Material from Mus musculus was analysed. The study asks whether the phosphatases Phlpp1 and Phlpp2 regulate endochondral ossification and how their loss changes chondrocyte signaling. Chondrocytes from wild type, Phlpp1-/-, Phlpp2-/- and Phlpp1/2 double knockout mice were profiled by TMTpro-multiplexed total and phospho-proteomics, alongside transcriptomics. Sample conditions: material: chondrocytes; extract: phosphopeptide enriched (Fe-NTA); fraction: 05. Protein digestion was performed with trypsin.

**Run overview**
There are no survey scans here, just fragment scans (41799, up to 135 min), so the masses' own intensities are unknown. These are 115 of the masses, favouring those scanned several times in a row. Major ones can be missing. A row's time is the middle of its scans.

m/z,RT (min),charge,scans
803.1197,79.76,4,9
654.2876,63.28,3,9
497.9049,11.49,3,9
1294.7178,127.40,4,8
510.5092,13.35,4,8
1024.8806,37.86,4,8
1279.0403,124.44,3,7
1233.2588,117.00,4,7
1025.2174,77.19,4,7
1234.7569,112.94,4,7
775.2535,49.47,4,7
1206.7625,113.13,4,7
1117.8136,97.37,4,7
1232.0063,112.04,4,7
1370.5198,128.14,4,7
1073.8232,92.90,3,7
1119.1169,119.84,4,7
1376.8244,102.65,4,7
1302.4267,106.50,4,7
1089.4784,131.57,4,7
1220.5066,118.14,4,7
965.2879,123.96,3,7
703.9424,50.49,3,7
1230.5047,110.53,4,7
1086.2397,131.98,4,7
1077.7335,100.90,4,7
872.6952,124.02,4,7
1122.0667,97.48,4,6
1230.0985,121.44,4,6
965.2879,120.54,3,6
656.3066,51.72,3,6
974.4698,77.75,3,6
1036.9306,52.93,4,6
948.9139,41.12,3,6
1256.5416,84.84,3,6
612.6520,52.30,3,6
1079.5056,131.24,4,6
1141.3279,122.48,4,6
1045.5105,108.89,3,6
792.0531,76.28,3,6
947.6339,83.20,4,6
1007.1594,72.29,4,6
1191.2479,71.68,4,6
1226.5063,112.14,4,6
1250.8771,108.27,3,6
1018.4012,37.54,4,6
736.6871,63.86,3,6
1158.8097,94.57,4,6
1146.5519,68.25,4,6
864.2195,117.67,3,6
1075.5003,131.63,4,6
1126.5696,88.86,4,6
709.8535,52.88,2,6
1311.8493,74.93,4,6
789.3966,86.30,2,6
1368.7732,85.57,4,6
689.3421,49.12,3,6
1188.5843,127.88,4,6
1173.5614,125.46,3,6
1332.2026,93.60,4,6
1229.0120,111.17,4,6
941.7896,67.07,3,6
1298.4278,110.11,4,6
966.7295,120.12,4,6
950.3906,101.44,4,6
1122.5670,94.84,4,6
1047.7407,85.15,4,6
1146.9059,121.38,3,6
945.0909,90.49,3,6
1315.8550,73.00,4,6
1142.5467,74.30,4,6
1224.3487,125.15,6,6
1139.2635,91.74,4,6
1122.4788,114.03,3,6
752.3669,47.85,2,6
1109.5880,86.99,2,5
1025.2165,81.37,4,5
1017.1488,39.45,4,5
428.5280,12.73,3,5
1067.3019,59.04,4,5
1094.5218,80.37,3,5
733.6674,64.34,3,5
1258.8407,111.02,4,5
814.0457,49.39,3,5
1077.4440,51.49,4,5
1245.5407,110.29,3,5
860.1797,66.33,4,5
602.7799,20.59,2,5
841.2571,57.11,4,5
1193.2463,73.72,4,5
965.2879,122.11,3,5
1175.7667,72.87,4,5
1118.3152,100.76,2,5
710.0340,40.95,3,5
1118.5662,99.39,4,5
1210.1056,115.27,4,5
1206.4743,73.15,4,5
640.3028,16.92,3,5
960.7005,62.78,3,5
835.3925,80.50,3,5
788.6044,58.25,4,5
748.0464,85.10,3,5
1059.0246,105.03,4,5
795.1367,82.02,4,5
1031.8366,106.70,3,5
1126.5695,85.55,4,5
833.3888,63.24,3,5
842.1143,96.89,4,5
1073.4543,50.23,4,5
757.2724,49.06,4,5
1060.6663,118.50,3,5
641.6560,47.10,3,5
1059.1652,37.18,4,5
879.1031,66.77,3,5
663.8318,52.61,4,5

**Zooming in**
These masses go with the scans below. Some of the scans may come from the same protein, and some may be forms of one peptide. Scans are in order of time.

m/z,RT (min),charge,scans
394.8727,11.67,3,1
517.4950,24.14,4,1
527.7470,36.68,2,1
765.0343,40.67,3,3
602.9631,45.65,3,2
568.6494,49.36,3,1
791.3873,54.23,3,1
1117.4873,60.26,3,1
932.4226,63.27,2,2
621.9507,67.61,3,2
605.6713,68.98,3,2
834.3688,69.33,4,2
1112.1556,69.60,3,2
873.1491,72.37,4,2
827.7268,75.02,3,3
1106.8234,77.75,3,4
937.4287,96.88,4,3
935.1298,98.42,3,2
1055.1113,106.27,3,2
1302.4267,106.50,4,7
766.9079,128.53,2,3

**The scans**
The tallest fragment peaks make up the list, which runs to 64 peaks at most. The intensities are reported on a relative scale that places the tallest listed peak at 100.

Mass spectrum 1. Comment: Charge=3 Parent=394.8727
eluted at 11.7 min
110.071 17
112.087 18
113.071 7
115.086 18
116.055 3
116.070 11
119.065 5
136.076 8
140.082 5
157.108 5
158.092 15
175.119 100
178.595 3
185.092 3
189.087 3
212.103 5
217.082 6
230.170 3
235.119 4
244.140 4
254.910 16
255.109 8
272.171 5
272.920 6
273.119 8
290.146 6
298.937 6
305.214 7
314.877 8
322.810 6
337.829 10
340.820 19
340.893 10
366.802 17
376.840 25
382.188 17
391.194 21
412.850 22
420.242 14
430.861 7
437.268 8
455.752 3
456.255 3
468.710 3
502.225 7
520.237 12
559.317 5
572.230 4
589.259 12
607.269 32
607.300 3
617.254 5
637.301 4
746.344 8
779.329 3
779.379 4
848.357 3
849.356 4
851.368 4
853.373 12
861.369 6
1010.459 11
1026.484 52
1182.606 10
Peptide candidates:
1) [+304.2071]-DRSETDR (secure, 99%)
From: Probable ATP-dependent RNA helicase DDX17 (Ddx17, Q501J6)
Marked peaks:
110.071 17 ?
112.087 18 immonium R-NH3
113.071 7 ?
115.086 18 ?
116.055 3 ?
116.070 11 ?
119.065 5 ?
136.076 8 ?
140.082 5 ?
157.108 5 y1-H2O
158.092 15 y1-NH3
175.119 100 y1
178.595 3 ?
185.092 3 ?
189.087 3 ?
212.103 5 ?
217.082 6 ?
230.170 3 ?
235.119 4 ?
244.140 4 ?
254.910 16 ?
255.109 8 ?
272.171 5 ?
272.920 6 ?
273.119 8 y2-NH3
290.146 6 y2
298.937 6 ?
305.214 7 tag ion
314.877 8 ?
322.810 6 ?
337.829 10 ?
340.820 19 ?
340.893 10 ?
366.802 17 ?
376.840 25 ?
382.188 17 y6 2+
391.194 21 y3
412.850 22 ?
420.242 14 b1
430.861 7 ?
437.268 8 ?
455.752 3 ?
456.255 3 ?
468.710 3 ?
502.225 7 y4-H2O
520.237 12 y4
559.317 5 b2-NH3
572.230 4 ?
589.259 12 y5-H2O
607.269 32 y5
607.300 3 ?
617.254 5 ?
637.301 4 ?
746.344 8 y6-NH3
779.329 3 ?
779.379 4 ?
848.357 3 ?
849.356 4 ?
851.368 4 ?
853.373 12 ?
861.369 6 ?
1010.459 11 ?
1026.484 52 ?
1182.606 10 precursor

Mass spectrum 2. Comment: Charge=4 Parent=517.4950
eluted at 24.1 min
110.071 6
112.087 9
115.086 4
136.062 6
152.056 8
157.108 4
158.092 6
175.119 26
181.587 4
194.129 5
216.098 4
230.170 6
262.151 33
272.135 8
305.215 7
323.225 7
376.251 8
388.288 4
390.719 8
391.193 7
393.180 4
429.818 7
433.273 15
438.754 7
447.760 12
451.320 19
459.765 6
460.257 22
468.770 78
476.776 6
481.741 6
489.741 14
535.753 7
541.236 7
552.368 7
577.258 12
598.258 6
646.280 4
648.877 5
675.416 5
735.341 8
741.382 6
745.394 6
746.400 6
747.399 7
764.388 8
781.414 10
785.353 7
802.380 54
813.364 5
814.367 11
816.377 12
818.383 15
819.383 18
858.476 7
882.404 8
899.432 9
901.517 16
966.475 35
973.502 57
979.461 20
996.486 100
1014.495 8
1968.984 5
Peptide candidates:
1) [+304.2071]-AGPGDRDPPS[+79.9663]RGEESR (secure, 99%)
From: FMR1 autosomal homolog 2 (Fxr2, A0A991EKZ2)
Marked peaks:
110.071 6 ?
112.087 9 immonium R-NH3
115.086 4 ?
136.062 6 ?
152.056 8 ?
157.108 4 y1-H2O
158.092 6 y1-NH3
175.119 26 y1
181.587 4 ?
194.129 5 ?
216.098 4 ?
230.170 6 ?
262.151 33 y2
272.135 8 ?
305.215 7 tag ion
323.225 7 ?
376.251 8 b1
388.288 4 ?
390.719 8 ?
391.193 7 y3
393.180 4 ?
429.818 7 ?
433.273 15 b2
438.754 7 ?
447.760 12 ?
451.320 19 ?
459.765 6 ?
460.257 22 ?
468.770 78 ?
476.776 6 ?
481.741 6 ?
489.741 14 ?
535.753 7 ?
541.236 7 int. PGDRD
552.368 7 ?
577.258 12 y5
598.258 6 ?
646.280 4 ?
648.877 5 ?
675.416 5 ?
735.341 8 ?
741.382 6 ?
745.394 6 ?
746.400 6 ?
747.399 7 ?
764.388 8 ?
781.414 10 ?
785.353 7 ?
802.380 54 y7-H3PO4
813.364 5 ?
814.367 11 ?
816.377 12 ?
818.383 15 ?
819.383 18 ?
858.476 7 b6
882.404 8 ?
899.432 9 y8-H3PO4
901.517 16 ?
966.475 35 ?
973.502 57 b7
979.461 20 ?
996.486 100 y9-H3PO4
1014.495 8 ?
1968.984 5 ?

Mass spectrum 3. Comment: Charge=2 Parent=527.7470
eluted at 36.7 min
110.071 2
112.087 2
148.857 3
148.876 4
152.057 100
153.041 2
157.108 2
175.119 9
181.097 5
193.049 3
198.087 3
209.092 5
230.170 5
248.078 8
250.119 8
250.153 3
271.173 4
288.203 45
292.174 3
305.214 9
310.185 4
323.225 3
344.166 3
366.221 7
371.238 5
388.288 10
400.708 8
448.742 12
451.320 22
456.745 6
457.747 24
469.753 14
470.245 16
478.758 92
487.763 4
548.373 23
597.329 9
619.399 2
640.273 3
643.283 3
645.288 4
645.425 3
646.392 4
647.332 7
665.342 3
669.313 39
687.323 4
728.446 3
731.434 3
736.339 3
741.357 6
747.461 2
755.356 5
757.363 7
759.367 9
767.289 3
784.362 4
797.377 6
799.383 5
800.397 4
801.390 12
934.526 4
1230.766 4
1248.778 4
Peptide candidates:
1) [+42.0106]-MGAAARS[+79.9663]LR (probable, 90%)
From: Metalloproteinase inhibitor 2 (Timp2, P25785)
Marked peaks:
110.071 2 ?
112.087 2 immonium R-NH3
148.857 3 ?
148.876 4 ?
152.057 100 ?
153.041 2 ?
157.108 2 y1-H2O
175.119 9 y1
181.097 5 ?
193.049 3 ?
198.087 3 ?
209.092 5 ?
230.170 5 ?
248.078 8 ?
250.119 8 ?
250.153 3 ?
271.173 4 y2-NH3
288.203 45 y2
292.174 3 ?
305.214 9 ?
310.185 4 ?
323.225 3 ?
344.166 3 ?
366.221 7 ?
371.238 5 ?
388.288 10 ?
400.708 8 ?
448.742 12 ?
451.320 22 ?
456.745 6 ?
457.747 24 ?
469.753 14 ?
470.245 16 ?
478.758 92 precursor-H3PO4 2+
487.763 4 ?
548.373 23 ?
597.329 9 ?
619.399 2 ?
640.273 3 ?
643.283 3 ?
645.288 4 ?
645.425 3 ?
646.392 4 ?
647.332 7 ?
665.342 3 ?
669.313 39 b7-H3PO4
687.323 4 ?
728.446 3 ?
731.434 3 ?
736.339 3 y6-NH3
741.357 6 ?
747.461 2 ?
755.356 5 ?
757.363 7 ?
759.367 9 ?
767.289 3 b7
784.362 4 ?
797.377 6 ?
799.383 5 ?
800.397 4 ?
801.390 12 ?
934.526 4 ?
1230.766 4 ?
1248.778 4 ?

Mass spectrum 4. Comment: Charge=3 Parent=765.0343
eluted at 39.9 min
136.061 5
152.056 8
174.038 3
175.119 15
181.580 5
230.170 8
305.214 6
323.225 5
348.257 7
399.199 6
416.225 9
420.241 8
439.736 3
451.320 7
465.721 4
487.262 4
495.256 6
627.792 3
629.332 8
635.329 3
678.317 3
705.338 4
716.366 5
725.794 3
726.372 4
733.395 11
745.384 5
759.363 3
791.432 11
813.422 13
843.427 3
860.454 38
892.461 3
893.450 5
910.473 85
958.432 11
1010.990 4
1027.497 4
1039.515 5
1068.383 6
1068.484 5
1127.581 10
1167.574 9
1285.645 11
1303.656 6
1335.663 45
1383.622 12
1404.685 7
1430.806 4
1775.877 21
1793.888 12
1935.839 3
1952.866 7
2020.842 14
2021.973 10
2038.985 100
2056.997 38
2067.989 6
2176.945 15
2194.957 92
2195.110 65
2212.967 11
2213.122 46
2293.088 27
Peptide candidates:
1) [+304.2071]-DSGARS[+79.9663]PAGAEPPSAAAPSGR (secure, 99%)
From: Mitogen-activated protein kinase kinase kinase 1 (Map3k1, P53349)
Marked peaks:
136.061 5 ?
152.056 8 ?
174.038 3 ?
175.119 15 y1
181.580 5 ?
230.170 8 ?
305.214 6 tag ion
323.225 5 ?
348.257 7 ?
399.199 6 y4-NH3
416.225 9 y4
420.241 8 b1
439.736 3 ?
451.320 7 ?
465.721 4 ?
487.262 4 y5
495.256 6 int. PPSAAA
627.792 3 b10 2+
629.332 8 y7
635.329 3 b4
678.317 3 ?
705.338 4 ?
716.366 5 y8
725.794 3 ?
726.372 4 ?
733.395 11 ?
745.384 5 ?
759.363 3 precursor-NH3 3+
791.432 11 b5
813.422 13 y9
843.427 3 ?
860.454 38 b6-H3PO4
892.461 3 y10-H2O
893.450 5 y10-NH3
910.473 85 y10
958.432 11 b6
1010.990 4 ?
1027.497 4 ?
1039.515 5 y11
1068.383 6 ?
1068.484 5 ?
1127.581 10 ?
1167.574 9 y13
1285.645 11 b11-H3PO4
1303.656 6 ?
1335.663 45 y15
1383.622 12 b11
1404.685 7 y16-H3PO4
1430.806 4 ?
1775.877 21 y20-H3PO4
1793.888 12 ?
1935.839 3 ?
1952.866 7 ?
2020.842 14 ?
2021.973 10 ?
2038.985 100 ?
2056.997 38 ?
2067.989 6 ?
2176.945 15 ?
2194.957 92 ?
2195.110 65 ?
2212.967 11 ?
2213.122 46 ?
2293.088 27 precursor

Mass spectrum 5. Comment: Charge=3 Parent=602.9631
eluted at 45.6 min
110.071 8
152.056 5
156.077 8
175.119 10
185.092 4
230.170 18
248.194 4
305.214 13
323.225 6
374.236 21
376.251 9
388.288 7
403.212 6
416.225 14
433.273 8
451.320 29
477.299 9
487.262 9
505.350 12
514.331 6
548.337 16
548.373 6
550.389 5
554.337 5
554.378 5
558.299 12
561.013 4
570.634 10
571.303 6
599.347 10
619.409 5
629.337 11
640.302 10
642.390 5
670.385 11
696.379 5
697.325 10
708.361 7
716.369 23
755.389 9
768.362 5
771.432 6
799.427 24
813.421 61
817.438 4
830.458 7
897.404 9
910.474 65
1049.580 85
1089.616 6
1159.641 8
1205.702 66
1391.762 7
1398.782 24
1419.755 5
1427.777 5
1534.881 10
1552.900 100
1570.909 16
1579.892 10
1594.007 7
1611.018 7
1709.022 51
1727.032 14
Against scan 4, this peptide measures about 486.21 Da lighter. Shared peaks include that scan's y1, y4, y5, y7, y8, y9 and y10. Shifted by that mass: scan 4's b11 to 897.404 (b6 here).
Peptide candidates:
1) [+304.2071]-S[+79.9663]PAGAEPPSAAAPSGR (secure, 99%)
From: Mitogen-activated protein kinase kinase kinase 1 (Map3k1, P53349)
Marked peaks:
110.071 8 ?
152.056 5 ?
156.077 8 ?
175.119 10 y1
185.092 4 ?
230.170 18 ?
248.194 4 ?
305.214 13 tag ion
323.225 6 ?
374.236 21 ?
376.251 9 ?
388.288 7 ?
403.212 6 ?
416.225 14 y4
433.273 8 ?
451.320 29 ?
477.299 9 ?
487.262 9 y5
505.350 12 ?
514.331 6 ?
548.337 16 ?
548.373 6 ?
550.389 5 ?
554.337 5 ?
554.378 5 ?
558.299 12 y6
561.013 4 ?
570.634 10 ?
571.303 6 ?
599.347 10 b4-H3PO4
619.409 5 ?
629.337 11 y7
640.302 10 b3
642.390 5 ?
670.385 11 b5-H3PO4
696.379 5 ?
697.325 10 b4
708.361 7 ?
716.369 23 y8
755.389 9 ?
768.362 5 b5
771.432 6 ?
799.427 24 b6-H3PO4
813.421 61 y9
817.438 4 ?
830.458 7 ?
897.404 9 b6
910.474 65 y10
1049.580 85 ?
1089.616 6 ?
1159.641 8 ?
1205.702 66 ?
1391.762 7 ?
1398.782 24 ?
1419.755 5 ?
1427.777 5 ?
1534.881 10 ?
1552.900 100 ?
1570.909 16 ?
1579.892 10 ?
1594.007 7 ?
1611.018 7 ?
1709.022 51 ?
1727.032 14 ?

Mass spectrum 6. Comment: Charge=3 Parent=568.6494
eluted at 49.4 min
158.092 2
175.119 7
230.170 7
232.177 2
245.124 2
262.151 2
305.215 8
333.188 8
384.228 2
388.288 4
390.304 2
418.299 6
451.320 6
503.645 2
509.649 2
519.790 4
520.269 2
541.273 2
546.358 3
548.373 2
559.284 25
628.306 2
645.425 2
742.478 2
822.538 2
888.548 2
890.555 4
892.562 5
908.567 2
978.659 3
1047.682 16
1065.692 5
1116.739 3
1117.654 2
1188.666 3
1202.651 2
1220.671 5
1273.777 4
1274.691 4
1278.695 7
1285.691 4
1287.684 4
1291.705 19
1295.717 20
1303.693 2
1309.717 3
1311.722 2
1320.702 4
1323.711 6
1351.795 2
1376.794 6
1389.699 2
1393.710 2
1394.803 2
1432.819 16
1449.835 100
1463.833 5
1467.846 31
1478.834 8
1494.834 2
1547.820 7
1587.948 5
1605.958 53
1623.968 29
Peptide candidates:
1) [+304.2071]-LQK[+304.2071]S[+79.9663]PEASR (secure, 99%)
From: A kinase anchor protein 9 (Akap9, E9QQ10)
Marked peaks:
158.092 2 y1-NH3
175.119 7 y1
230.170 7 ?
232.177 2 ?
245.124 2 y2-NH3
262.151 2 y2
305.215 8 tag ion
333.188 8 y3
384.228 2 ?
388.288 4 ?
390.304 2 a1
418.299 6 b1
451.320 6 ?
503.645 2 ?
509.649 2 ?
519.790 4 ?
520.269 2 ?
541.273 2 y5-H2O
546.358 3 b2
548.373 2 ?
559.284 25 y5
628.306 2 y6-H3PO4
645.425 2 ?
742.478 2 ?
822.538 2 ?
888.548 2 ?
890.555 4 ?
892.562 5 ?
908.567 2 ?
978.659 3 b3
1047.682 16 b4-H3PO4
1065.692 5 ?
1116.739 3 ?
1117.654 2 ?
1188.666 3 y8-H3PO4
1202.651 2 ?
1220.671 5 ?
1273.777 4 b6-H3PO4
1274.691 4 ?
1278.695 7 ?
1285.691 4 ?
1287.684 4 ?
1291.705 19 ?
1295.717 20 ?
1303.693 2 ?
1309.717 3 ?
1311.722 2 ?
1320.702 4 ?
1323.711 6 ?
1351.795 2 ?
1376.794 6 ?
1389.699 2 ?
1393.710 2 ?
1394.803 2 ?
1432.819 16 ?
1449.835 100 ?
1463.833 5 ?
1467.846 31 ?
1478.834 8 ?
1494.834 2 ?
1547.820 7 ?
1587.948 5 ?
1605.958 53 ?
1623.968 29 ?

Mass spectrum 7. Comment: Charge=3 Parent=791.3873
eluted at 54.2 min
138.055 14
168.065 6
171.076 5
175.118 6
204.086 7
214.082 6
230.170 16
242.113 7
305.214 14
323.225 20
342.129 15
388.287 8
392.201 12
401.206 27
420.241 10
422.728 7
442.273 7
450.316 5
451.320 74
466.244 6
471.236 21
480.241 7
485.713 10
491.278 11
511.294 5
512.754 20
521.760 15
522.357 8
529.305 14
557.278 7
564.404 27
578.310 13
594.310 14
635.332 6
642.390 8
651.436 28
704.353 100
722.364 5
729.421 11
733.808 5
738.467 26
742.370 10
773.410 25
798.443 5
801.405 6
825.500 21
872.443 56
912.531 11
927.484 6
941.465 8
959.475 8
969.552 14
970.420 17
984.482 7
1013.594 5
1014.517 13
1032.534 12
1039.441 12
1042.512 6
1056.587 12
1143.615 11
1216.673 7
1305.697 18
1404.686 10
Peptide candidates:
1) [+304.2071]-DASGS[+79.9663]PASTASSGSSSSLK[+304.2071] (secure, 99%)
From: Transducin-like enhancer protein 1 (Tle1, Q62440)
Marked peaks:
138.055 14 ?
168.065 6 ?
171.076 5 ?
175.118 6 ?
204.086 7 ?
214.082 6 ?
230.170 16 ?
242.113 7 ?
305.214 14 tag ion
323.225 20 ?
342.129 15 ?
388.287 8 ?
392.201 12 ?
401.206 27 ?
420.241 10 b1
422.728 7 ?
442.273 7 ?
450.316 5 ?
451.320 74 y1
466.244 6 ?
471.236 21 ?
480.241 7 ?
485.713 10 ?
491.278 11 b2
511.294 5 ?
512.754 20 ?
521.760 15 ?
522.357 8 ?
529.305 14 ?
557.278 7 ?
564.404 27 y2
578.310 13 b3
594.310 14 ?
635.332 6 b4
642.390 8 ?
651.436 28 y3
704.353 100 b5-H3PO4
722.364 5 ?
729.421 11 ?
733.808 5 ?
738.467 26 y4
742.370 10 ?
773.410 25 ?
798.443 5 ?
801.405 6 b6-H3PO4
825.500 21 y5
872.443 56 b7-H3PO4
912.531 11 y6
927.484 6 ?
941.465 8 ?
959.475 8 b8-H3PO4
969.552 14 y7
970.420 17 b7
984.482 7 ?
1013.594 5 ?
1014.517 13 ?
1032.534 12 ?
1039.441 12 b8-H2O
1042.512 6 ?
1056.587 12 y8
1143.615 11 y9
1216.673 7 ?
1305.697 18 ?
1404.686 10 ?

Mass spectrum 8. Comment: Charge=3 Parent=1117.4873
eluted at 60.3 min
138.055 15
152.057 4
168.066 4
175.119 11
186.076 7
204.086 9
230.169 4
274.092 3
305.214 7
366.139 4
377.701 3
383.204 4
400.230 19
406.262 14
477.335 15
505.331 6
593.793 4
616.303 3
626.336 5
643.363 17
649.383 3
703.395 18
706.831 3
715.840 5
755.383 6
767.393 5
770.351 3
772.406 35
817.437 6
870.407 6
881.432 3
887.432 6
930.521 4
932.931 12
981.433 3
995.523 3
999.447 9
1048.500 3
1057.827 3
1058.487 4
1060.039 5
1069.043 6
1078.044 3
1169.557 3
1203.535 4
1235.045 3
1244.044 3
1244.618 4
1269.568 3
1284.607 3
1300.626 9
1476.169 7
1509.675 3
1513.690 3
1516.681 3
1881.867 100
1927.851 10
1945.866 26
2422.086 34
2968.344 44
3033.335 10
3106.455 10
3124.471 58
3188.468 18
Peptide candidates:
1) [+304.2071]-TVM[+15.9949]DGGLES[+79.9663]DGPNM[+15.9949]TENGLEDESRPQR (probable, 90%)
From: FMR1 autosomal homolog 2 (Fxr2, A0A991EKZ2)
Marked peaks:
138.055 15 ?
152.057 4 ?
168.066 4 ?
175.119 11 y1
186.076 7 ?
204.086 9 ?
230.169 4 ?
274.092 3 ?
305.214 7 tag ion
366.139 4 ?
377.701 3 y6-H2O 2+
383.204 4 y3-NH3
400.230 19 y3
406.262 14 b1
477.335 15 a2
505.331 6 b2
593.793 4 y10 2+
616.303 3 ?
626.336 5 y5-NH3
643.363 17 y5
649.383 3 ?
703.395 18 b4-CH4SO
706.831 3 ?
715.840 5 ?
755.383 6 y6-NH3
767.393 5 b4
770.351 3 ?
772.406 35 y6
817.437 6 b6-CH4SO
870.407 6 y7-NH3
881.432 3 b6
887.432 6 y7
930.521 4 b7-CH4SO
932.931 12 ?
981.433 3 ?
995.523 3 ?
999.447 9 y8-NH3
1048.500 3 ?
1057.827 3 ?
1058.487 4 ?
1060.039 5 ?
1069.043 6 ?
1078.044 3 ?
1169.557 3 y10-NH3
1203.535 4 ?
1235.045 3 ?
1244.044 3 ?
1244.618 4 ?
1269.568 3 ?
1284.607 3 ?
1300.626 9 y11
1476.169 7 ?
1509.675 3 ?
1513.690 3 y13-NH3
1516.681 3 ?
1881.867 100 y17-CH4SO
1927.851 10 y17-H2O
1945.866 26 y17
2422.086 34 ?
2968.344 44 ?
3033.335 10 ?
3106.455 10 ?
3124.471 58 ?
3188.468 18 ?

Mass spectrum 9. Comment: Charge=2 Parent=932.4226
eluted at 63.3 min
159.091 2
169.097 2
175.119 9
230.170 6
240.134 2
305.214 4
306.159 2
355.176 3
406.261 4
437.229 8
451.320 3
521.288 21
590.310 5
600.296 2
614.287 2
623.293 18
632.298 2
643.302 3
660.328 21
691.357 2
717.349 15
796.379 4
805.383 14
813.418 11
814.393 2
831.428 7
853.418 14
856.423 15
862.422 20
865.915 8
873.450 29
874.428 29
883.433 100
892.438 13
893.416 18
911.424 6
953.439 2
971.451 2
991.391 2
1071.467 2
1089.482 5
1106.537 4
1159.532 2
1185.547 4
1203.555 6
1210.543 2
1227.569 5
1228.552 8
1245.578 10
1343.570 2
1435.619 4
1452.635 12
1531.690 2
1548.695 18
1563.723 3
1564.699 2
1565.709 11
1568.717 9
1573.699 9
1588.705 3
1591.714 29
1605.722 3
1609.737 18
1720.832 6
Peptide candidates:
1) [+304.2071]-TDS[+79.9663]TSDGRPAWMR (probable, 95%)
From: Cytoplasmic dynein 1 heavy chain 1 (Dync1h1, Q9JHU4)
Marked peaks:
159.091 2 immonium W
169.097 2 int. PA
175.119 9 y1
230.170 6 ?
240.134 2 ?
305.214 4 tag ion
306.159 2 y2
355.176 3 int. PAW
406.261 4 b1
437.229 8 y7 2+
451.320 3 ?
521.288 21 b2
590.310 5 b3-H3PO4
600.296 2 ?
614.287 2 ?
623.293 18 y11-H3PO4 2+
632.298 2 ?
643.302 3 y5-NH3
660.328 21 y5
691.357 2 b4-H3PO4
717.349 15 ?
796.379 4 b12-H3PO4 2+
805.383 14 ?
813.418 11 ?
814.393 2 ?
831.428 7 ?
853.418 14 ?
856.423 15 y7-NH3
862.422 20 ?
865.915 8 ?
873.450 29 y7
874.428 29 ?
883.433 100 precursor-H3PO4 2+
892.438 13 ?
893.416 18 b6-H3PO4
911.424 6 ?
953.439 2 ?
971.451 2 y8-NH3
991.391 2 b6
1071.467 2 ?
1089.482 5 ?
1106.537 4 b8-H3PO4
1159.532 2 y10-NH3
1185.547 4 ?
1203.555 6 ?
1210.543 2 ?
1227.569 5 ?
1228.552 8 ?
1245.578 10 y11-H3PO4
1343.570 2 ?
1435.619 4 ?
1452.635 12 ?
1531.690 2 ?
1548.695 18 ?
1563.723 3 ?
1564.699 2 ?
1565.709 11 ?
1568.717 9 ?
1573.699 9 ?
1588.705 3 ?
1591.714 29 ?
1605.722 3 ?
1609.737 18 ?
1720.832 6 ?

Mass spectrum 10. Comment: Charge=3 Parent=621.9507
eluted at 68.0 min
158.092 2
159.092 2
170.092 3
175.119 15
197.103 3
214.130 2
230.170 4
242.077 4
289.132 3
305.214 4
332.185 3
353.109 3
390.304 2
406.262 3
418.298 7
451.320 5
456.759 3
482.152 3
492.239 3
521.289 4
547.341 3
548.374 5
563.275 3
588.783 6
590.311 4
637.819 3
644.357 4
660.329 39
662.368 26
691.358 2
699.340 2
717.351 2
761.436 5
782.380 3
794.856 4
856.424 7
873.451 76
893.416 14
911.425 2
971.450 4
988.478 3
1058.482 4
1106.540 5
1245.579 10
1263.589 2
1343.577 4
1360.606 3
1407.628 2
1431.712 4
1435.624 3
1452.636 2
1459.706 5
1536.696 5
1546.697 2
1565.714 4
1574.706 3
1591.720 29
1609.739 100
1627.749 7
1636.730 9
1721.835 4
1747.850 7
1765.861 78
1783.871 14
The same neutral mass as scan 9, at another charge, but 5 min later. Recurring here: that scan's b1, b2, y1, y5 and y7.
Peptide candidates:
1) [+304.2071]-TDS[+79.9663]TSDGRPAWMR (secure, 98%)
From: Cytoplasmic dynein 1 heavy chain 1 (Dync1h1, Q9JHU4)
Marked peaks:
158.092 2 y1-NH3
159.092 2 immonium W
170.092 3 ?
175.119 15 y1
197.103 3 ?
214.130 2 int. GR
230.170 4 ?
242.077 4 ?
289.132 3 y2-NH3
305.214 4 tag ion
332.185 3 ?
353.109 3 ?
390.304 2 ?
406.262 3 b1
418.298 7 ?
451.320 5 ?
456.759 3 ?
482.152 3 ?
492.239 3 y3
521.289 4 b2
547.341 3 ?
548.374 5 ?
563.275 3 y4
588.783 6 y10 2+
590.311 4 b3-H3PO4
637.819 3 b10-H3PO4 2+
644.357 4 ?
660.329 39 y5
662.368 26 ?
691.358 2 b4-H3PO4
699.340 2 ?
717.351 2 ?
761.436 5 ?
782.380 3 ?
794.856 4 ?
856.424 7 y7-NH3
873.451 76 y7
893.416 14 b6-H3PO4
911.425 2 ?
971.450 4 y8-NH3
988.478 3 y8
1058.482 4 y9-NH3
1106.540 5 b8-H3PO4
1245.579 10 y11-H3PO4
1263.589 2 ?
1343.577 4 ?
1360.606 3 y12-H3PO4
1407.628 2 ?
1431.712 4 ?
1435.624 3 ?
1452.636 2 ?
1459.706 5 ?
1536.696 5 ?
1546.697 2 ?
1565.714 4 ?
1574.706 3 ?
1591.720 29 ?
1609.739 100 ?
1627.749 7 ?
1636.730 9 ?
1721.835 4 ?
1747.850 7 ?
1765.861 78 ?
1783.871 14 ?

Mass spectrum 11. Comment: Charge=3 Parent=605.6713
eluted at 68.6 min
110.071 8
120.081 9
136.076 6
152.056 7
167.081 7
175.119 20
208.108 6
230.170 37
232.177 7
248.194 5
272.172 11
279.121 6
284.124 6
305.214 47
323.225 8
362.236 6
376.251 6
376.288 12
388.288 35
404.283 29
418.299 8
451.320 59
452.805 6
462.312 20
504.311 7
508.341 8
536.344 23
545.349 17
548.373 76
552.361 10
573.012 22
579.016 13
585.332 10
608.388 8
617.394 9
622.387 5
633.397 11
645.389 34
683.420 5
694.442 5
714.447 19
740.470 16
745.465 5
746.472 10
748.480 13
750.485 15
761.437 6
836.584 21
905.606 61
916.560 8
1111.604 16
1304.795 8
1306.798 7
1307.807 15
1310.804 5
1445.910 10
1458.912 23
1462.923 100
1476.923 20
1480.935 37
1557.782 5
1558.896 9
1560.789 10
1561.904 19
Peptide candidates:
1) [+304.2071]-VK[+304.2071]S[+79.9663]PS[+79.9663]PK[+304.2071] (probable, 95%)
From: U2 snRNP-associated SURP motif-containing protein (U2surp, Q6NV83)
Marked peaks:
110.071 8 ?
120.081 9 ?
136.076 6 ?
152.056 7 ?
167.081 7 ?
175.119 20 ?
208.108 6 ?
230.170 37 ?
232.177 7 ?
248.194 5 ?
272.172 11 ?
279.121 6 ?
284.124 6 ?
305.214 47 tag ion
323.225 8 ?
362.236 6 ?
376.251 6 ?
376.288 12 a1
388.288 35 ?
404.283 29 b1
418.299 8 ?
451.320 59 y1
452.805 6 ?
462.312 20 ?
504.311 7 ?
508.341 8 ?
536.344 23 ?
545.349 17 ?
548.373 76 y2
552.361 10 ?
573.012 22 precursor-H3PO4 3+
579.016 13 ?
585.332 10 b5-H3PO4 2+
608.388 8 ?
617.394 9 y3-H3PO4
622.387 5 ?
633.397 11 ?
645.389 34 ?
683.420 5 ?
694.442 5 ?
714.447 19 y4-H3PO4
740.470 16 ?
745.465 5 ?
746.472 10 ?
748.480 13 ?
750.485 15 ?
761.437 6 ?
836.584 21 b2
905.606 61 b3-H3PO4
916.560 8 ?
1111.604 16 ?
1304.795 8 ?
1306.798 7 ?
1307.807 15 ?
1310.804 5 ?
1445.910 10 ?
1458.912 23 ?
1462.923 100 ?
1476.923 20 ?
1480.935 37 ?
1557.782 5 ?
1558.896 9 ?
1560.789 10 ?
1561.904 19 ?

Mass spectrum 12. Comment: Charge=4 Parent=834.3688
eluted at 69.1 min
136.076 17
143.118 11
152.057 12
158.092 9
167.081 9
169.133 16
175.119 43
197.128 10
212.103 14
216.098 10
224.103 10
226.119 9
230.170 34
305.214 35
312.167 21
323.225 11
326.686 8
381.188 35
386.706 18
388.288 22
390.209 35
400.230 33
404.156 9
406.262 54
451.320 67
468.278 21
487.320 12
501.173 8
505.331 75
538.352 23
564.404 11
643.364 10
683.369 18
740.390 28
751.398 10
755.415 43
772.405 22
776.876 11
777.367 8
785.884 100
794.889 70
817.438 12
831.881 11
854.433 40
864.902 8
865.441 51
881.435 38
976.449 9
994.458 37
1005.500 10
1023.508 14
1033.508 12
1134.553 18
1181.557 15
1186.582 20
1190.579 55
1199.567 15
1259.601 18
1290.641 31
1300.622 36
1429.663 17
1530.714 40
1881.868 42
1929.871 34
Peptide candidates:
1) [+304.2071]-TVM[+15.9949]DGGLES[+79.9663]DGPNMTENGLEDESRPQR (uncertain, 45%)
2) [+304.2071]-TVMDGGLES[+79.9663]DGPNM[+15.9949]TENGLEDESRPQR (uncertain, 40%)
From: FMR1 autosomal homolog 2 (Fxr2, A0A991EKZ2)
Marked peaks (first sequence):
136.076 17 ?
143.118 11 ?
152.057 12 ?
158.092 9 y1-NH3
167.081 9 ?
169.133 16 ?
175.119 43 y1
197.128 10 ?
212.103 14 ?
216.098 10 ?
224.103 10 ?
226.119 9 ?
230.170 34 ?
305.214 35 tag ion
312.167 21 ?
323.225 11 ?
326.686 8 ?
381.188 35 ?
386.706 18 y6 2+
388.288 22 ?
390.209 35 ?
400.230 33 y3
404.156 9 ?
406.262 54 b1
451.320 67 ?
468.278 21 ?
487.320 12 b2-H2O
501.173 8 ?
505.331 75 b2
538.352 23 ?
564.404 11 ?
643.364 10 y5
683.369 18 ?
740.390 28 ?
751.398 10 ?
755.415 43 ?
772.405 22 y6
776.876 11 ?
777.367 8 ?
785.884 100 ?
794.889 70 ?
817.438 12 b6-CH4SO
831.881 11 ?
854.433 40 ?
864.902 8 ?
865.441 51 ?
881.435 38 b6
976.449 9 ?
994.458 37 ?
1005.500 10 ?
1023.508 14 ?
1033.508 12 ?
1134.553 18 ?
1181.557 15 ?
1186.582 20 y10
1190.579 55 ?
1199.567 15 ?
1259.601 18 ?
1290.641 31 ?
1300.622 36 y11
1429.663 17 y12
1530.714 40 y13
1881.868 42 ?
1929.871 34 y17

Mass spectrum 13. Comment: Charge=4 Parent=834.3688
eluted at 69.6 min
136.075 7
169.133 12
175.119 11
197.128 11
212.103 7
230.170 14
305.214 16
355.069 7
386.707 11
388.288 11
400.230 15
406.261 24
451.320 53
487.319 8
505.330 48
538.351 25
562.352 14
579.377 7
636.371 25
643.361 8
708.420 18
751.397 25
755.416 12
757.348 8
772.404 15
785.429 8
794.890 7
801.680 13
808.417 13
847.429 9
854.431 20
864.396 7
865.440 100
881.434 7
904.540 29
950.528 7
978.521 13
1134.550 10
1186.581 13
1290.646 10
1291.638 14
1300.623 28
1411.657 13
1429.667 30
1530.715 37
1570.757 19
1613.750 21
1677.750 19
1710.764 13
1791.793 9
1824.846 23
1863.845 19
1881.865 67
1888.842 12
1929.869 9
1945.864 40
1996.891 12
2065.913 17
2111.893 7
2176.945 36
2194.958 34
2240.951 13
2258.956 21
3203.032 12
Compared with scan 8, the neutral mass is about 15.99 Da lighter. Shared peaks include scan 8's b1, b2, y1, y3, y5, y6, y11 and y17. Shifted by that mass: scan 8's b4 to 751.397, b6 to 865.440.
Peptide candidates:
1) [+304.2071]-TVMDGGLES[+79.9663]DGPNM[+15.9949]TENGLEDESRPQR (secure, 98%)
From: FMR1 autosomal homolog 2 (Fxr2, A0A991EKZ2)
Marked peaks:
136.075 7 ?
169.133 12 ?
175.119 11 y1
197.128 11 ?
212.103 7 int. PN
230.170 14 ?
305.214 16 tag ion
355.069 7 ?
386.707 11 y6 2+
388.288 11 ?
400.230 15 y3
406.261 24 b1
451.320 53 ?
487.319 8 b2-H2O
505.330 48 b2
538.351 25 ?
562.352 14 ?
579.377 7 ?
636.371 25 b3
643.361 8 y5
708.420 18 ?
751.397 25 b4
755.416 12 ?
757.348 8 y13-NH3 2+
772.404 15 y6
785.429 8 ?
794.890 7 ?
801.680 13 ?
808.417 13 b5
847.429 9 b6-H2O
854.431 20 ?
864.396 7 ?
865.440 100 b6
881.434 7 ?
904.540 29 ?
950.528 7 a7
978.521 13 b7
1134.550 10 ?
1186.581 13 y10
1290.646 10 ?
1291.638 14 ?
1300.623 28 y11
1411.657 13 y12-H2O
1429.667 30 y12
1530.715 37 y13
1570.757 19 ?
1613.750 21 y14-CH4SO
1677.750 19 y14
1710.764 13 ?
1791.793 9 y15
1824.846 23 y16-CH4SO
1863.845 19 ?
1881.865 67 y17-CH4SO
1888.842 12 y16
1929.869 9 ?
1945.864 40 y17
1996.891 12 y18-CH4SO
2065.913 17 ?
2111.893 7 ?
2176.945 36 ?
2194.958 34 ?
2240.951 13 ?
2258.956 21 y20-H3PO4
3203.032 12 ?

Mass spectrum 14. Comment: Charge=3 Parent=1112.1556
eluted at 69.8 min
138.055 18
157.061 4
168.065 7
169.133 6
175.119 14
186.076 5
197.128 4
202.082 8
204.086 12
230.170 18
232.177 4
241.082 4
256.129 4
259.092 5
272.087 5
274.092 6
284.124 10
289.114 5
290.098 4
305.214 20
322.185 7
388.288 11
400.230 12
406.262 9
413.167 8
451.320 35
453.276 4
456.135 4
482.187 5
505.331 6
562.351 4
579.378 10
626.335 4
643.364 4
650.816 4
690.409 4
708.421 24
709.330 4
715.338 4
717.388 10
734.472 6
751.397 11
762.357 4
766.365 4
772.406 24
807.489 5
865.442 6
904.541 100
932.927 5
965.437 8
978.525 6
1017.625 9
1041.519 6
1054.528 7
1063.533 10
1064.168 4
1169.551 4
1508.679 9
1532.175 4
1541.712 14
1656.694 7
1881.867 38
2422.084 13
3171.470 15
Same neutral mass as scan 13, in a different charge state and at about the same time. Recurring here: scan 13's b2, b4, b6, b7, y1, y3, y5 and y6.
Peptide candidates:
1) [+304.2071]-TVMDGGLES[+79.9663]DGPNM[+15.9949]TENGLEDESRPQR (favoured, 75%)
2) [+304.2071]-TVMDGGLESDGPNM[+15.9949]T[+79.9663]ENGLEDESRPQR (outside chance, 10%)
From: FMR1 autosomal homolog 2 (Fxr2, A0A991EKZ2)
Marked peaks (first sequence):
138.055 18 ?
157.061 4 ?
168.065 7 ?
169.133 6 ?
175.119 14 y1
186.076 5 ?
197.128 4 ?
202.082 8 ?
204.086 12 ?
230.170 18 ?
232.177 4 ?
241.082 4 ?
256.129 4 ?
259.092 5 ?
272.087 5 ?
274.092 6 ?
284.124 10 ?
289.114 5 ?
290.098 4 ?
305.214 20 tag ion
322.185 7 y5 2+
388.288 11 ?
400.230 12 y3
406.262 9 b1
413.167 8 ?
451.320 35 ?
453.276 4 ?
456.135 4 ?
482.187 5 ?
505.331 6 b2
562.351 4 ?
579.378 10 ?
626.335 4 y5-NH3
643.364 4 y5
650.816 4 y11 2+
690.409 4 ?
708.421 24 ?
709.330 4 ?
715.338 4 y12 2+
717.388 10 ?
734.472 6 ?
751.397 11 b4
762.357 4 ?
766.365 4 ?
772.406 24 y6
807.489 5 ?
865.442 6 b6
904.541 100 ?
932.927 5 ?
965.437 8 ?
978.525 6 b7
1017.625 9 ?
1041.519 6 ?
1054.528 7 ?
1063.533 10 ?
1064.168 4 ?
1169.551 4 y10-NH3
1508.679 9 ?
1532.175 4 ?
1541.712 14 ?
1656.694 7 ?
1881.867 38 y17-CH4SO
2422.084 13 ?
3171.470 15 ?

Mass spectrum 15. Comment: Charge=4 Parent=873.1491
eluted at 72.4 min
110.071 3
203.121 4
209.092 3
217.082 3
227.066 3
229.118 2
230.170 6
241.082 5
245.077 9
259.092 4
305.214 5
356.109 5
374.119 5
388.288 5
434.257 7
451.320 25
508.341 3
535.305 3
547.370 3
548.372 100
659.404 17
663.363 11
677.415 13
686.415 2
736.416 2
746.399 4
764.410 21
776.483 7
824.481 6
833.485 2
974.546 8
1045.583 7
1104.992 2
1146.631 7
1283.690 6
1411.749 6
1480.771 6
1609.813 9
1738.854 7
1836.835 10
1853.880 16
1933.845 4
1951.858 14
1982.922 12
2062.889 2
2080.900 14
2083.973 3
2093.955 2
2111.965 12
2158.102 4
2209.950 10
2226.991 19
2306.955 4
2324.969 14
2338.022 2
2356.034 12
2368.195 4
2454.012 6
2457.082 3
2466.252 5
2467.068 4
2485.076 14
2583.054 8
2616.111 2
Peptide candidates:
1) [+304.2071]-ETQTPLATHQS[+79.9663]EEDEEDEEMVEPK[+304.2071] (secure, 99%)
From: Cytoplasmic dynein 1 intermediate chain 1 (Dync1i1, O88485)
Marked peaks:
110.071 3 immonium H
203.121 4 ?
209.092 3 ?
217.082 3 int. ED-CO
227.066 3 int. ED-H2O
229.118 2 int. VE
230.170 6 ?
241.082 5 int. EE-H2O
245.077 9 int. ED
259.092 4 int. EE
305.214 5 tag ion
356.109 5 int. EED-H2O
374.119 5 int. EED
388.288 5 ?
434.257 7 b1
451.320 25 y1
508.341 3 ?
535.305 3 b2
547.370 3 ?
548.372 100 y2
659.404 17 y3-H2O
663.363 11 b3
677.415 13 y3
686.415 2 ?
736.416 2 a4
746.399 4 b4-H2O
764.410 21 b4
776.483 7 y4
824.481 6 ?
833.485 2 ?
974.546 8 b6
1045.583 7 b7
1104.992 2 ?
1146.631 7 b8
1283.690 6 b9
1411.749 6 b10
1480.771 6 b11-H3PO4
1609.813 9 b12-H3PO4
1738.854 7 b13-H3PO4
1836.835 10 b13
1853.880 16 b14-H3PO4
1933.845 4 b14-H2O
1951.858 14 b14
1982.922 12 b15-H3PO4
2062.889 2 b15-H2O
2080.900 14 b15
2083.973 3 ?
2093.955 2 ?
2111.965 12 b16-H3PO4
2158.102 4 ?
2209.950 10 b16
2226.991 19 b17-H3PO4
2306.955 4 b17-H2O
2324.969 14 b17
2338.022 2 ?
2356.034 12 b18-H3PO4
2368.195 4 ?
2454.012 6 b18
2457.082 3 ?
2466.252 5 ?
2467.068 4 ?
2485.076 14 b19-H3PO4
2583.054 8 b19
2616.111 2 b20-H3PO4

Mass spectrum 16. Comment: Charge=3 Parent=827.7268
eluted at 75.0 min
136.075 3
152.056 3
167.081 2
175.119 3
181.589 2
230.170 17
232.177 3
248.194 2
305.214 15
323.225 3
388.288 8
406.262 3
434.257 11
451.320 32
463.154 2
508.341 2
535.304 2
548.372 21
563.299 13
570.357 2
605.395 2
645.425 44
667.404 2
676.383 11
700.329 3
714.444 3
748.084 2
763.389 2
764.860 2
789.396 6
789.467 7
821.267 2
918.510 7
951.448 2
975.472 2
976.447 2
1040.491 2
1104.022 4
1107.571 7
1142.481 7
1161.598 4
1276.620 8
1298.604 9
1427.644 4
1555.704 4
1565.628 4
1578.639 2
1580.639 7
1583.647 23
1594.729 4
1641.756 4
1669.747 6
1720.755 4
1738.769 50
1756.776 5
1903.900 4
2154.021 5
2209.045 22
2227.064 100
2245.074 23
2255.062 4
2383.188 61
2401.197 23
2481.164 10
Peptide candidates:
1) [+304.2071]-SGYLSS[+79.9663]PEY[+79.9663]PQYPPK[+304.2071] (outside chance, 15%)
2) [+304.2071]-SGYLSS[+79.9663]PEY[+79.9663]PQPYPK[+304.2071] (outside chance, 10%)
3) [+304.2071]-SGYLSS[+79.9663]PEYPQPY[+79.9663]PK[+304.2071] (outside chance, 10%)
4) [+304.2071]-SGYLS[+79.9663]SPEY[+79.9663]PQPYPK[+304.2071] (outside chance, 5%)
Marked peaks (first sequence):
136.075 3 immonium Y
152.056 3 ?
167.081 2 ?
175.119 3 ?
181.589 2 ?
230.170 17 ?
232.177 3 ?
248.194 2 ?
305.214 15 tag ion
323.225 3 ?
388.288 8 ?
406.262 3 ?
434.257 11 ?
451.320 32 y1
463.154 2 ?
508.341 2 ?
535.304 2 ?
548.372 21 y2
563.299 13 ?
570.357 2 ?
605.395 2 ?
645.425 44 y3
667.404 2 ?
676.383 11 ?
700.329 3 ?
714.444 3 ?
748.084 2 ?
763.389 2 ?
764.860 2 ?
789.396 6 ?
789.467 7 ?
821.267 2 ?
918.510 7 ?
951.448 2 ?
975.472 2 ?
976.447 2 ?
1040.491 2 ?
1104.022 4 ?
1107.571 7 b8-H3PO4
1142.481 7 ?
1161.598 4 ?
1276.620 8 y7
1298.604 9 ?
1427.644 4 ?
1555.704 4 ?
1565.628 4 ?
1578.639 2 ?
1580.639 7 ?
1583.647 23 ?
1594.729 4 ?
1641.756 4 ?
1669.747 6 y10
1720.755 4 ?
1738.769 50 b12-H3PO4
1756.776 5 y11
1903.900 4 ?
2154.021 5 ?
2209.045 22 ?
2227.064 100 ?
2245.074 23 ?
2255.062 4 ?
2383.188 61 ?
2401.197 23 ?
2481.164 10 precursor

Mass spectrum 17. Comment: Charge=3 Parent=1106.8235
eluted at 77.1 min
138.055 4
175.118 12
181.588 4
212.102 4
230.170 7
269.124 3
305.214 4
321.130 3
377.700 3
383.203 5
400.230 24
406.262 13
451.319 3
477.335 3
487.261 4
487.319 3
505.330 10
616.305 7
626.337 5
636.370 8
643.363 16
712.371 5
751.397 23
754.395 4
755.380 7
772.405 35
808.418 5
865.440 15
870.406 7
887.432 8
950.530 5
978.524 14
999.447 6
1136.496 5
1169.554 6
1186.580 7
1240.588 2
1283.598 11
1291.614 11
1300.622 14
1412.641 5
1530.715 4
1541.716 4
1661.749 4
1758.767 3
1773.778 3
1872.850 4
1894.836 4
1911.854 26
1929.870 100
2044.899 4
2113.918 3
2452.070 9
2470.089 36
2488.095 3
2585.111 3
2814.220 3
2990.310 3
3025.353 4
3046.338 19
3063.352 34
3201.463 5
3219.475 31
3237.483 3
Relative to scan 13, the neutral mass is about 16.00 Da lighter. Recurring here: scan 13's b7, y1, y3, y5, y6, y10, y11 and y13. Shifted by that mass: scan 13's y14 to 1661.749, y16 to 1872.850, y17 to 1929.870.
Peptide candidates:
1) [+304.2071]-TVMDGGLES[+79.9663]DGPNMTENGLEDESRPQR (secure, 99%)
From: FMR1 autosomal homolog 2 (Fxr2, A0A991EKZ2)
Marked peaks:
138.055 4 ?
175.118 12 y1
181.588 4 ?
212.102 4 int. PN
230.170 7 ?
269.124 3 int. GPN
305.214 4 tag ion
321.130 3 ?
377.700 3 y6-H2O 2+
383.203 5 y3-NH3
400.230 24 y3
406.262 13 b1
451.319 3 ?
477.335 3 a2
487.261 4 ?
487.319 3 b2-H2O
505.330 10 b2
616.305 7 ?
626.337 5 y5-NH3
636.370 8 b3
643.363 16 y5
712.371 5 ?
751.397 23 b4
754.395 4 y6-H2O
755.380 7 y6-NH3
772.405 35 y6
808.418 5 b5
865.440 15 b6
870.406 7 y7-NH3
887.432 8 y7
950.530 5 a7
978.524 14 b7
999.447 6 y8-NH3
1136.496 5 ?
1169.554 6 y10-NH3
1186.580 7 y10
1240.588 2 ?
1283.598 11 y11-NH3
1291.614 11 b10-H3PO4
1300.622 14 y11
1412.641 5 y12-NH3
1530.715 4 y13
1541.716 4 ?
1661.749 4 y14
1758.767 3 y15-NH3
1773.778 3 ?
1872.850 4 y16
1894.836 4 ?
1911.854 26 y17-H2O
1929.870 100 y17
2044.899 4 y18
2113.918 3 y19-H3PO4
2452.070 9 ?
2470.089 36 y23-H3PO4
2488.095 3 ?
2585.111 3 y24-H3PO4
2814.220 3 ?
2990.310 3 ?
3025.353 4 ?
3046.338 19 ?
3063.352 34 ?
3201.463 5 ?
3219.475 31 ?
3237.483 3 ?

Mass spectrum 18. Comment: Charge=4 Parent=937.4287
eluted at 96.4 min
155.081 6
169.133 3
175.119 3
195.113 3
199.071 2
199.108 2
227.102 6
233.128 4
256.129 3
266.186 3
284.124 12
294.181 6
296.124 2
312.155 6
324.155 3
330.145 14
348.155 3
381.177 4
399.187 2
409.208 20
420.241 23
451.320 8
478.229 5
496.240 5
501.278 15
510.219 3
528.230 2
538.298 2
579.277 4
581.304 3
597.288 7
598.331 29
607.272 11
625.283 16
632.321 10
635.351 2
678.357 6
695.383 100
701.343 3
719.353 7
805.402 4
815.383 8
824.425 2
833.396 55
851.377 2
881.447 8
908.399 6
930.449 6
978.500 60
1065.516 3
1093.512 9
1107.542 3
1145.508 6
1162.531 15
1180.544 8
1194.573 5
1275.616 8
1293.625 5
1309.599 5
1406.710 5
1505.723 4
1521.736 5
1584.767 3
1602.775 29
Peptide candidates:
1) [+304.2071]-DPDSNPYSLLDTS[+79.9663]EPEPPVDSEPGEPPPASAR (favoured, 70%)
2) [+304.2071]-DPDSNPYSLLDT[+79.9663]SEPEPPVDSEPGEPPPASAR (outside chance, 25%)
From: FMR1 autosomal homolog 2 (Fxr2, A0A991EKZ2)
Marked peaks (first sequence):
155.081 6 int. PG
169.133 3 ?
175.119 3 y1
195.113 3 int. PP
199.071 2 ?
199.108 2 int. EP-CO
227.102 6 int. EP
233.128 4 ?
256.129 3 int. PAS
266.186 3 ?
284.124 12 int. EPG
294.181 6 int. PPV
296.124 2 ?
312.155 6 int. PVD
324.155 3 int. PEP
330.145 14 int. PYS-H2O
348.155 3 int. PYS
381.177 4 int. PGEP
399.187 2 int. PVDS
409.208 20 int. PPVD
420.241 23 b1
451.320 8 ?
478.229 5 int. PGEPP
496.240 5 int. PPVDS
501.278 15 y5
510.219 3 ?
528.230 2 int. PVDSE
538.298 2 ?
579.277 4 ?
581.304 3 y6-NH3
597.288 7 ?
598.331 29 y6
607.272 11 ?
625.283 16 int. PPVDSE
632.321 10 b3
635.351 2 ?
678.357 6 y7-NH3
695.383 100 y7
701.343 3 b4-H2O
719.353 7 b4
805.402 4 a5
815.383 8 b5-H2O
824.425 2 y8
833.396 55 b5
851.377 2 ?
881.447 8 y9
908.399 6 ?
930.449 6 b6
978.500 60 y10
1065.516 3 a7
1093.512 9 b7
1107.542 3 y11
1145.508 6 ?
1162.531 15 b8-H2O
1180.544 8 b8
1194.573 5 y12
1275.616 8 b9-H2O
1293.625 5 b9
1309.599 5 y13
1406.710 5 b10
1505.723 4 y15
1521.736 5 b11
1584.767 3 y16-H2O
1602.775 29 y16

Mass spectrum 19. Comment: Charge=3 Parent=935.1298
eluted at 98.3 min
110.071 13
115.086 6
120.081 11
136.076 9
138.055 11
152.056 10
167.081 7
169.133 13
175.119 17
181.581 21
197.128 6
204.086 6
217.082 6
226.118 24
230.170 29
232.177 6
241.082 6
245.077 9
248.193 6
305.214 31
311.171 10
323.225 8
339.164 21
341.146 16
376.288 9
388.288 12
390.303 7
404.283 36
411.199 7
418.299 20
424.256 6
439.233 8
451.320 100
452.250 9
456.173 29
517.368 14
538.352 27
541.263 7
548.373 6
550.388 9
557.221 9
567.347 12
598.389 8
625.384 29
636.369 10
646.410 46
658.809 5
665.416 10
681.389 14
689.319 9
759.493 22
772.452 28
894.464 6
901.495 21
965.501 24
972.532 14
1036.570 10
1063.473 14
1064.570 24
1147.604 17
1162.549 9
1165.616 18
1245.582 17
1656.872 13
Peptide candidates:
1) [+304.2071]-VYNSS[+79.9663]GAVTPQDDLAEFSSK[+304.2071] (uncertain, 50%)
2) [+304.2071]-VYNS[+79.9663]SGAVTPQDDLAEFSSK[+304.2071] (uncertain, 50%)
From: Netrin receptor UNC5C (Unc5c, O08747)
Marked peaks (first sequence):
110.071 13 ?
115.086 6 ?
120.081 11 immonium F
136.076 9 immonium Y
138.055 11 ?
152.056 10 ?
167.081 7 ?
169.133 13 ?
175.119 17 ?
181.581 21 ?
197.128 6 ?
204.086 6 ?
217.082 6 ?
226.118 24 int. PQ
230.170 29 ?
232.177 6 ?
241.082 6 ?
245.077 9 ?
248.193 6 ?
305.214 31 tag ion
311.171 10 ?
323.225 8 ?
339.164 21 ?
341.146 16 int. PQD
376.288 9 a1
388.288 12 ?
390.303 7 ?
404.283 36 b1
411.199 7 ?
418.299 20 ?
424.256 6 ?
439.233 8 ?
451.320 100 y1
452.250 9 ?
456.173 29 int. PQDD
517.368 14 ?
538.352 27 y2
541.263 7 ?
548.373 6 ?
550.388 9 ?
557.221 9 ?
567.347 12 b2
598.389 8 ?
625.384 29 y3
636.369 10 ?
646.410 46 ?
658.809 5 ?
665.416 10 ?
681.389 14 b3
689.319 9 ?
759.493 22 ?
772.452 28 y4
894.464 6 b6-H3PO4
901.495 21 y5
965.501 24 b7-H3PO4
972.532 14 y6
1036.570 10 ?
1063.473 14 b7
1064.570 24 b8-H3PO4
1147.604 17 ?
1162.549 9 b8
1165.616 18 b9-H3PO4
1245.582 17 b9-H2O
1656.872 13 ?

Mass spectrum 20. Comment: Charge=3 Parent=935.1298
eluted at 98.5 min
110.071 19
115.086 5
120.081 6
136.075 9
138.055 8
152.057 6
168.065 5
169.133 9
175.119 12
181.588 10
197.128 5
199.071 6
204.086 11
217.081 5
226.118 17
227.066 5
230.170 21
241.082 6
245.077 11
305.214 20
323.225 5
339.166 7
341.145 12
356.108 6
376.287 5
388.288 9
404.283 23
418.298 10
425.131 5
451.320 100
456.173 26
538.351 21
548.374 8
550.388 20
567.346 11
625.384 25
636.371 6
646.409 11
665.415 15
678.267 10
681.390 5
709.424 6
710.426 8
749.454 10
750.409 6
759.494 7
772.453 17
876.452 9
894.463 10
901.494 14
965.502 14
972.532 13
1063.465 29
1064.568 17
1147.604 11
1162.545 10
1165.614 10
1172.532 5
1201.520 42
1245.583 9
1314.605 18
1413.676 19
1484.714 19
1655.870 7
Peptide candidates:
1) [+304.2071]-VYNS[+79.9663]SGAVTPQDDLAEFSSK[+304.2071] (favoured, 65%)
2) [+304.2071]-VYNSS[+79.9663]GAVTPQDDLAEFSSK[+304.2071] (outside chance, 35%)
From: Netrin receptor UNC5C (Unc5c, O08747)
Marked peaks (first sequence):
110.071 19 ?
115.086 5 ?
120.081 6 immonium F
136.075 9 immonium Y
138.055 8 ?
152.057 6 ?
168.065 5 ?
169.133 9 ?
175.119 12 ?
181.588 10 ?
197.128 5 ?
199.071 6 ?
204.086 11 ?
217.081 5 ?
226.118 17 int. PQ
227.066 5 ?
230.170 21 ?
241.082 6 ?
245.077 11 ?
305.214 20 tag ion
323.225 5 ?
339.166 7 ?
341.145 12 int. PQD
356.108 6 ?
376.287 5 a1
388.288 9 ?
404.283 23 b1
418.298 10 ?
425.131 5 ?
451.320 100 y1
456.173 26 int. PQDD
538.351 21 y2
548.374 8 ?
550.388 20 ?
567.346 11 b2
625.384 25 y3
636.371 6 ?
646.409 11 ?
665.415 15 ?
678.267 10 ?
681.390 5 b3
709.424 6 ?
710.426 8 ?
749.454 10 ?
750.409 6 b4-H3PO4
759.494 7 ?
772.453 17 y4
876.452 9 ?
894.463 10 b6-H3PO4
901.494 14 y5
965.502 14 b7-H3PO4
972.532 13 y6
1063.465 29 ?
1064.568 17 b8-H3PO4
1147.604 11 ?
1162.545 10 b8
1165.614 10 b9-H3PO4
1172.532 5 ?
1201.520 42 ?
1245.583 9 b9-H2O
1314.605 18 ?
1413.676 19 ?
1484.714 19 ?
1655.870 7 ?

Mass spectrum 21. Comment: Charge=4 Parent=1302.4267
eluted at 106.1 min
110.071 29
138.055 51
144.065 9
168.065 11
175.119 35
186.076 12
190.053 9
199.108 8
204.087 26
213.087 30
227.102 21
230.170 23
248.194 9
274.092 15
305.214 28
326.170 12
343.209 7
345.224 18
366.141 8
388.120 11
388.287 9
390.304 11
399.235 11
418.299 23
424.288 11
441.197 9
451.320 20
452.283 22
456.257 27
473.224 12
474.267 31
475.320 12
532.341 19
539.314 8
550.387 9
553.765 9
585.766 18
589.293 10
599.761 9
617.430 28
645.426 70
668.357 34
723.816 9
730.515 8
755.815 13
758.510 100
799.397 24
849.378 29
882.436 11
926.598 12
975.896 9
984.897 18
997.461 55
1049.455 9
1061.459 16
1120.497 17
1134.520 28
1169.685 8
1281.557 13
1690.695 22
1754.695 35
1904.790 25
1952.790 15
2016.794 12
Peptide candidates: none found

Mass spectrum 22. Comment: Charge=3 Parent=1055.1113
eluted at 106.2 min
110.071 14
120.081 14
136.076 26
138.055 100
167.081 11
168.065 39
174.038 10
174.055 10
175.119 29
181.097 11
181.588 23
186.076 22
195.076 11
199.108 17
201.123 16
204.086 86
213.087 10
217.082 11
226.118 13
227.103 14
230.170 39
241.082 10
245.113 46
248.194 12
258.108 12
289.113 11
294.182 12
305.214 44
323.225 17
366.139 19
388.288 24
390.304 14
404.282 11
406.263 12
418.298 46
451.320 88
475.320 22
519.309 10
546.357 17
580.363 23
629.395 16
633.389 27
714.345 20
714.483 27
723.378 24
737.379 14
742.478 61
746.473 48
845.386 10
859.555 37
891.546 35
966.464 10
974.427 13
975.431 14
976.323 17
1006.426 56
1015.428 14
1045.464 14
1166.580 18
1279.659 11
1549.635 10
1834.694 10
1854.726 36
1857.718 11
Peptide candidates:
1) [+304.2071]-DMYMEAEGGDGYM[+15.9949]APENGYLMEAAPE via the M+2 peak (outside chance, 35%)
2) [+304.2071]-DMYMEAEGGDGYMAPENGYLM[+15.9949]EAAPE via the M+2 peak (outside chance, 20%)
From: U1 small nuclear ribonucleoprotein 70 kDa (Snrnp70, Q62376), if the peptide is right
Marked peaks (first sequence):
110.071 14 ?
120.081 14 ?
136.076 26 immonium Y
138.055 100 ?
167.081 11 ?
168.065 39 ?
174.038 10 ?
174.055 10 ?
175.119 29 ?
181.097 11 ?
181.588 23 ?
186.076 22 ?
195.076 11 ?
199.108 17 ?
201.123 16 ?
204.086 86 ?
213.087 10 ?
217.082 11 ?
226.118 13 ?
227.103 14 y2-H2O
230.170 39 ?
241.082 10 ?
245.113 46 y2
248.194 12 ?
258.108 12 ?
289.113 11 ?
294.182 12 ?
305.214 44 tag ion
323.225 17 ?
366.139 19 ?
388.288 24 ?
390.304 14 ?
404.282 11 ?
406.263 12 ?
418.298 46 ?
451.320 88 ?
475.320 22 ?
519.309 10 ?
546.357 17 ?
580.363 23 ?
629.395 16 ?
633.389 27 ?
714.345 20 b3
714.483 27 ?
723.378 24 ?
737.379 14 ?
742.478 61 ?
746.473 48 ?
845.386 10 b4
859.555 37 ?
891.546 35 ?
966.464 10 ?
974.427 13 b5
975.431 14 b5 isotope
976.323 17 ?
1006.426 56 ?
1015.428 14 ?
1045.464 14 b6
1166.580 18 ?
1279.659 11 ?
1549.635 10 ?
1834.694 10 ?
1854.726 36 ?
1857.718 11 ?

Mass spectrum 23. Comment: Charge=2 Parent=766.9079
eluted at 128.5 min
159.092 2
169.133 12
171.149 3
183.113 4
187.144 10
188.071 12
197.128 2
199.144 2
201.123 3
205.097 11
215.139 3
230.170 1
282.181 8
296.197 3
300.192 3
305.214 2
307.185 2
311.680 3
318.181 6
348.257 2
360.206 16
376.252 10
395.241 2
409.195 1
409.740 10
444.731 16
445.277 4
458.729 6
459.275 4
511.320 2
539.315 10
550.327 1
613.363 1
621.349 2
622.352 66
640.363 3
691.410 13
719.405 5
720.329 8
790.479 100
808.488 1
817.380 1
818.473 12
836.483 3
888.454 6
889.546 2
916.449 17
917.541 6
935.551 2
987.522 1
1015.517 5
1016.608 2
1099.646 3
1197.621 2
Peptide candidates: unknown

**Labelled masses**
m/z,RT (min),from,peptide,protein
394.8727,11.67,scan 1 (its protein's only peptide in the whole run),[+304.2071]-DRSETDR,Ddx17 (rests on one peptide)
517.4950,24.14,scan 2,[+304.2071]-AGPGDRDPPS[+79.9663]RGEESR,Fxr2
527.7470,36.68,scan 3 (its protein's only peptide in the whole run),[+42.0106]-MGAAARS[+79.9663]LR,Timp2 (rests on one peptide)
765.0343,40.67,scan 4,[+304.2071]-DSGARS[+79.9663]PAGAEPPSAAAPSGR,Map3k1
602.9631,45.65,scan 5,[+304.2071]-S[+79.9663]PAGAEPPSAAAPSGR,Map3k1
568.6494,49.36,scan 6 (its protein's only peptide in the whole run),[+304.2071]-LQK[+304.2071]S[+79.9663]PEASR,Akap9 (rests on one peptide)
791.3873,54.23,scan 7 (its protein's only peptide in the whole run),[+304.2071]-DASGS[+79.9663]PASTASSGSSSSLK[+304.2071],Tle1 (rests on one peptide)
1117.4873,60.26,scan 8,[+304.2071]-TVM[+15.9949]DGGLES[+79.9663]DGPNM[+15.9949]TENGLEDESRPQR,Fxr2
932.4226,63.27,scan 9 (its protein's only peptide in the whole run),[+304.2071]-TDS[+79.9663]TSDGRPAWMR,Dync1h1 (rests on one peptide)
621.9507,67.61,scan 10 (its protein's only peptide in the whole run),[+304.2071]-TDS[+79.9663]TSDGRPAWMR,Dync1h1 (rests on one peptide)
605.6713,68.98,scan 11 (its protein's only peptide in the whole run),[+304.2071]-VK[+304.2071]S[+79.9663]PS[+79.9663]PK[+304.2071],U2surp (rests on one peptide)
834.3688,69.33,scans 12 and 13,[+304.2071]-TVMDGGLES[+79.9663]DGPNM[+15.9949]TENGLEDESRPQR,Fxr2
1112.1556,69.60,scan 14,[+304.2071]-TVMDGGLES[+79.9663]DGPNM[+15.9949]TENGLEDESRPQR (site uncertain),Fxr2
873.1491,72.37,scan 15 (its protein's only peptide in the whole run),[+304.2071]-ETQTPLATHQS[+79.9663]EEDEEDEEMVEPK[+304.2071],Dync1i1 (rests on one peptide)
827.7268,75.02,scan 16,[+304.2071]-SGYLSS[+79.9663]PEY[+79.9663]PQYPPK[+304.2071] (only a guess),-
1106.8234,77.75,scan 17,[+304.2071]-TVMDGGLES[+79.9663]DGPNMTENGLEDESRPQR,Fxr2
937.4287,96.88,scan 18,[+304.2071]-DPDSNPYSLLDTS[+79.9663]EPEPPVDSEPGEPPPASAR (site uncertain),Fxr2
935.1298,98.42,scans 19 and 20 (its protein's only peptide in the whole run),[+304.2071]-VYNS[+79.9663]SGAVTPQDDLAEFSSK[+304.2071] (site uncertain),Unc5c (rests on one peptide)
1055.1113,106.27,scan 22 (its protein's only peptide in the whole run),[+304.2071]-DMYMEAEGGDGYM[+15.9949]APENGYLMEAAPE via the M+2 peak (only a guess),"Snrnp70, if the peptide is right (rests on one peptide)"
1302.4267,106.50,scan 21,unknown,-
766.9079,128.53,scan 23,unknown,-

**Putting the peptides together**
- Scans 2, 8, 12, 13, 14, 17 and 18: 3 peptides of FMR1 autosomal homolog 2 (Fxr2, A0A991EKZ2). These scans cover residues 543-558, 590-621 and 635-661 of its 749 residues.
- Scans 4 and 5: 2 peptides of Mitogen-activated protein kinase kinase kinase 1 (Map3k1, P53349). These scans cover residues 137-157 of its 1493 residues.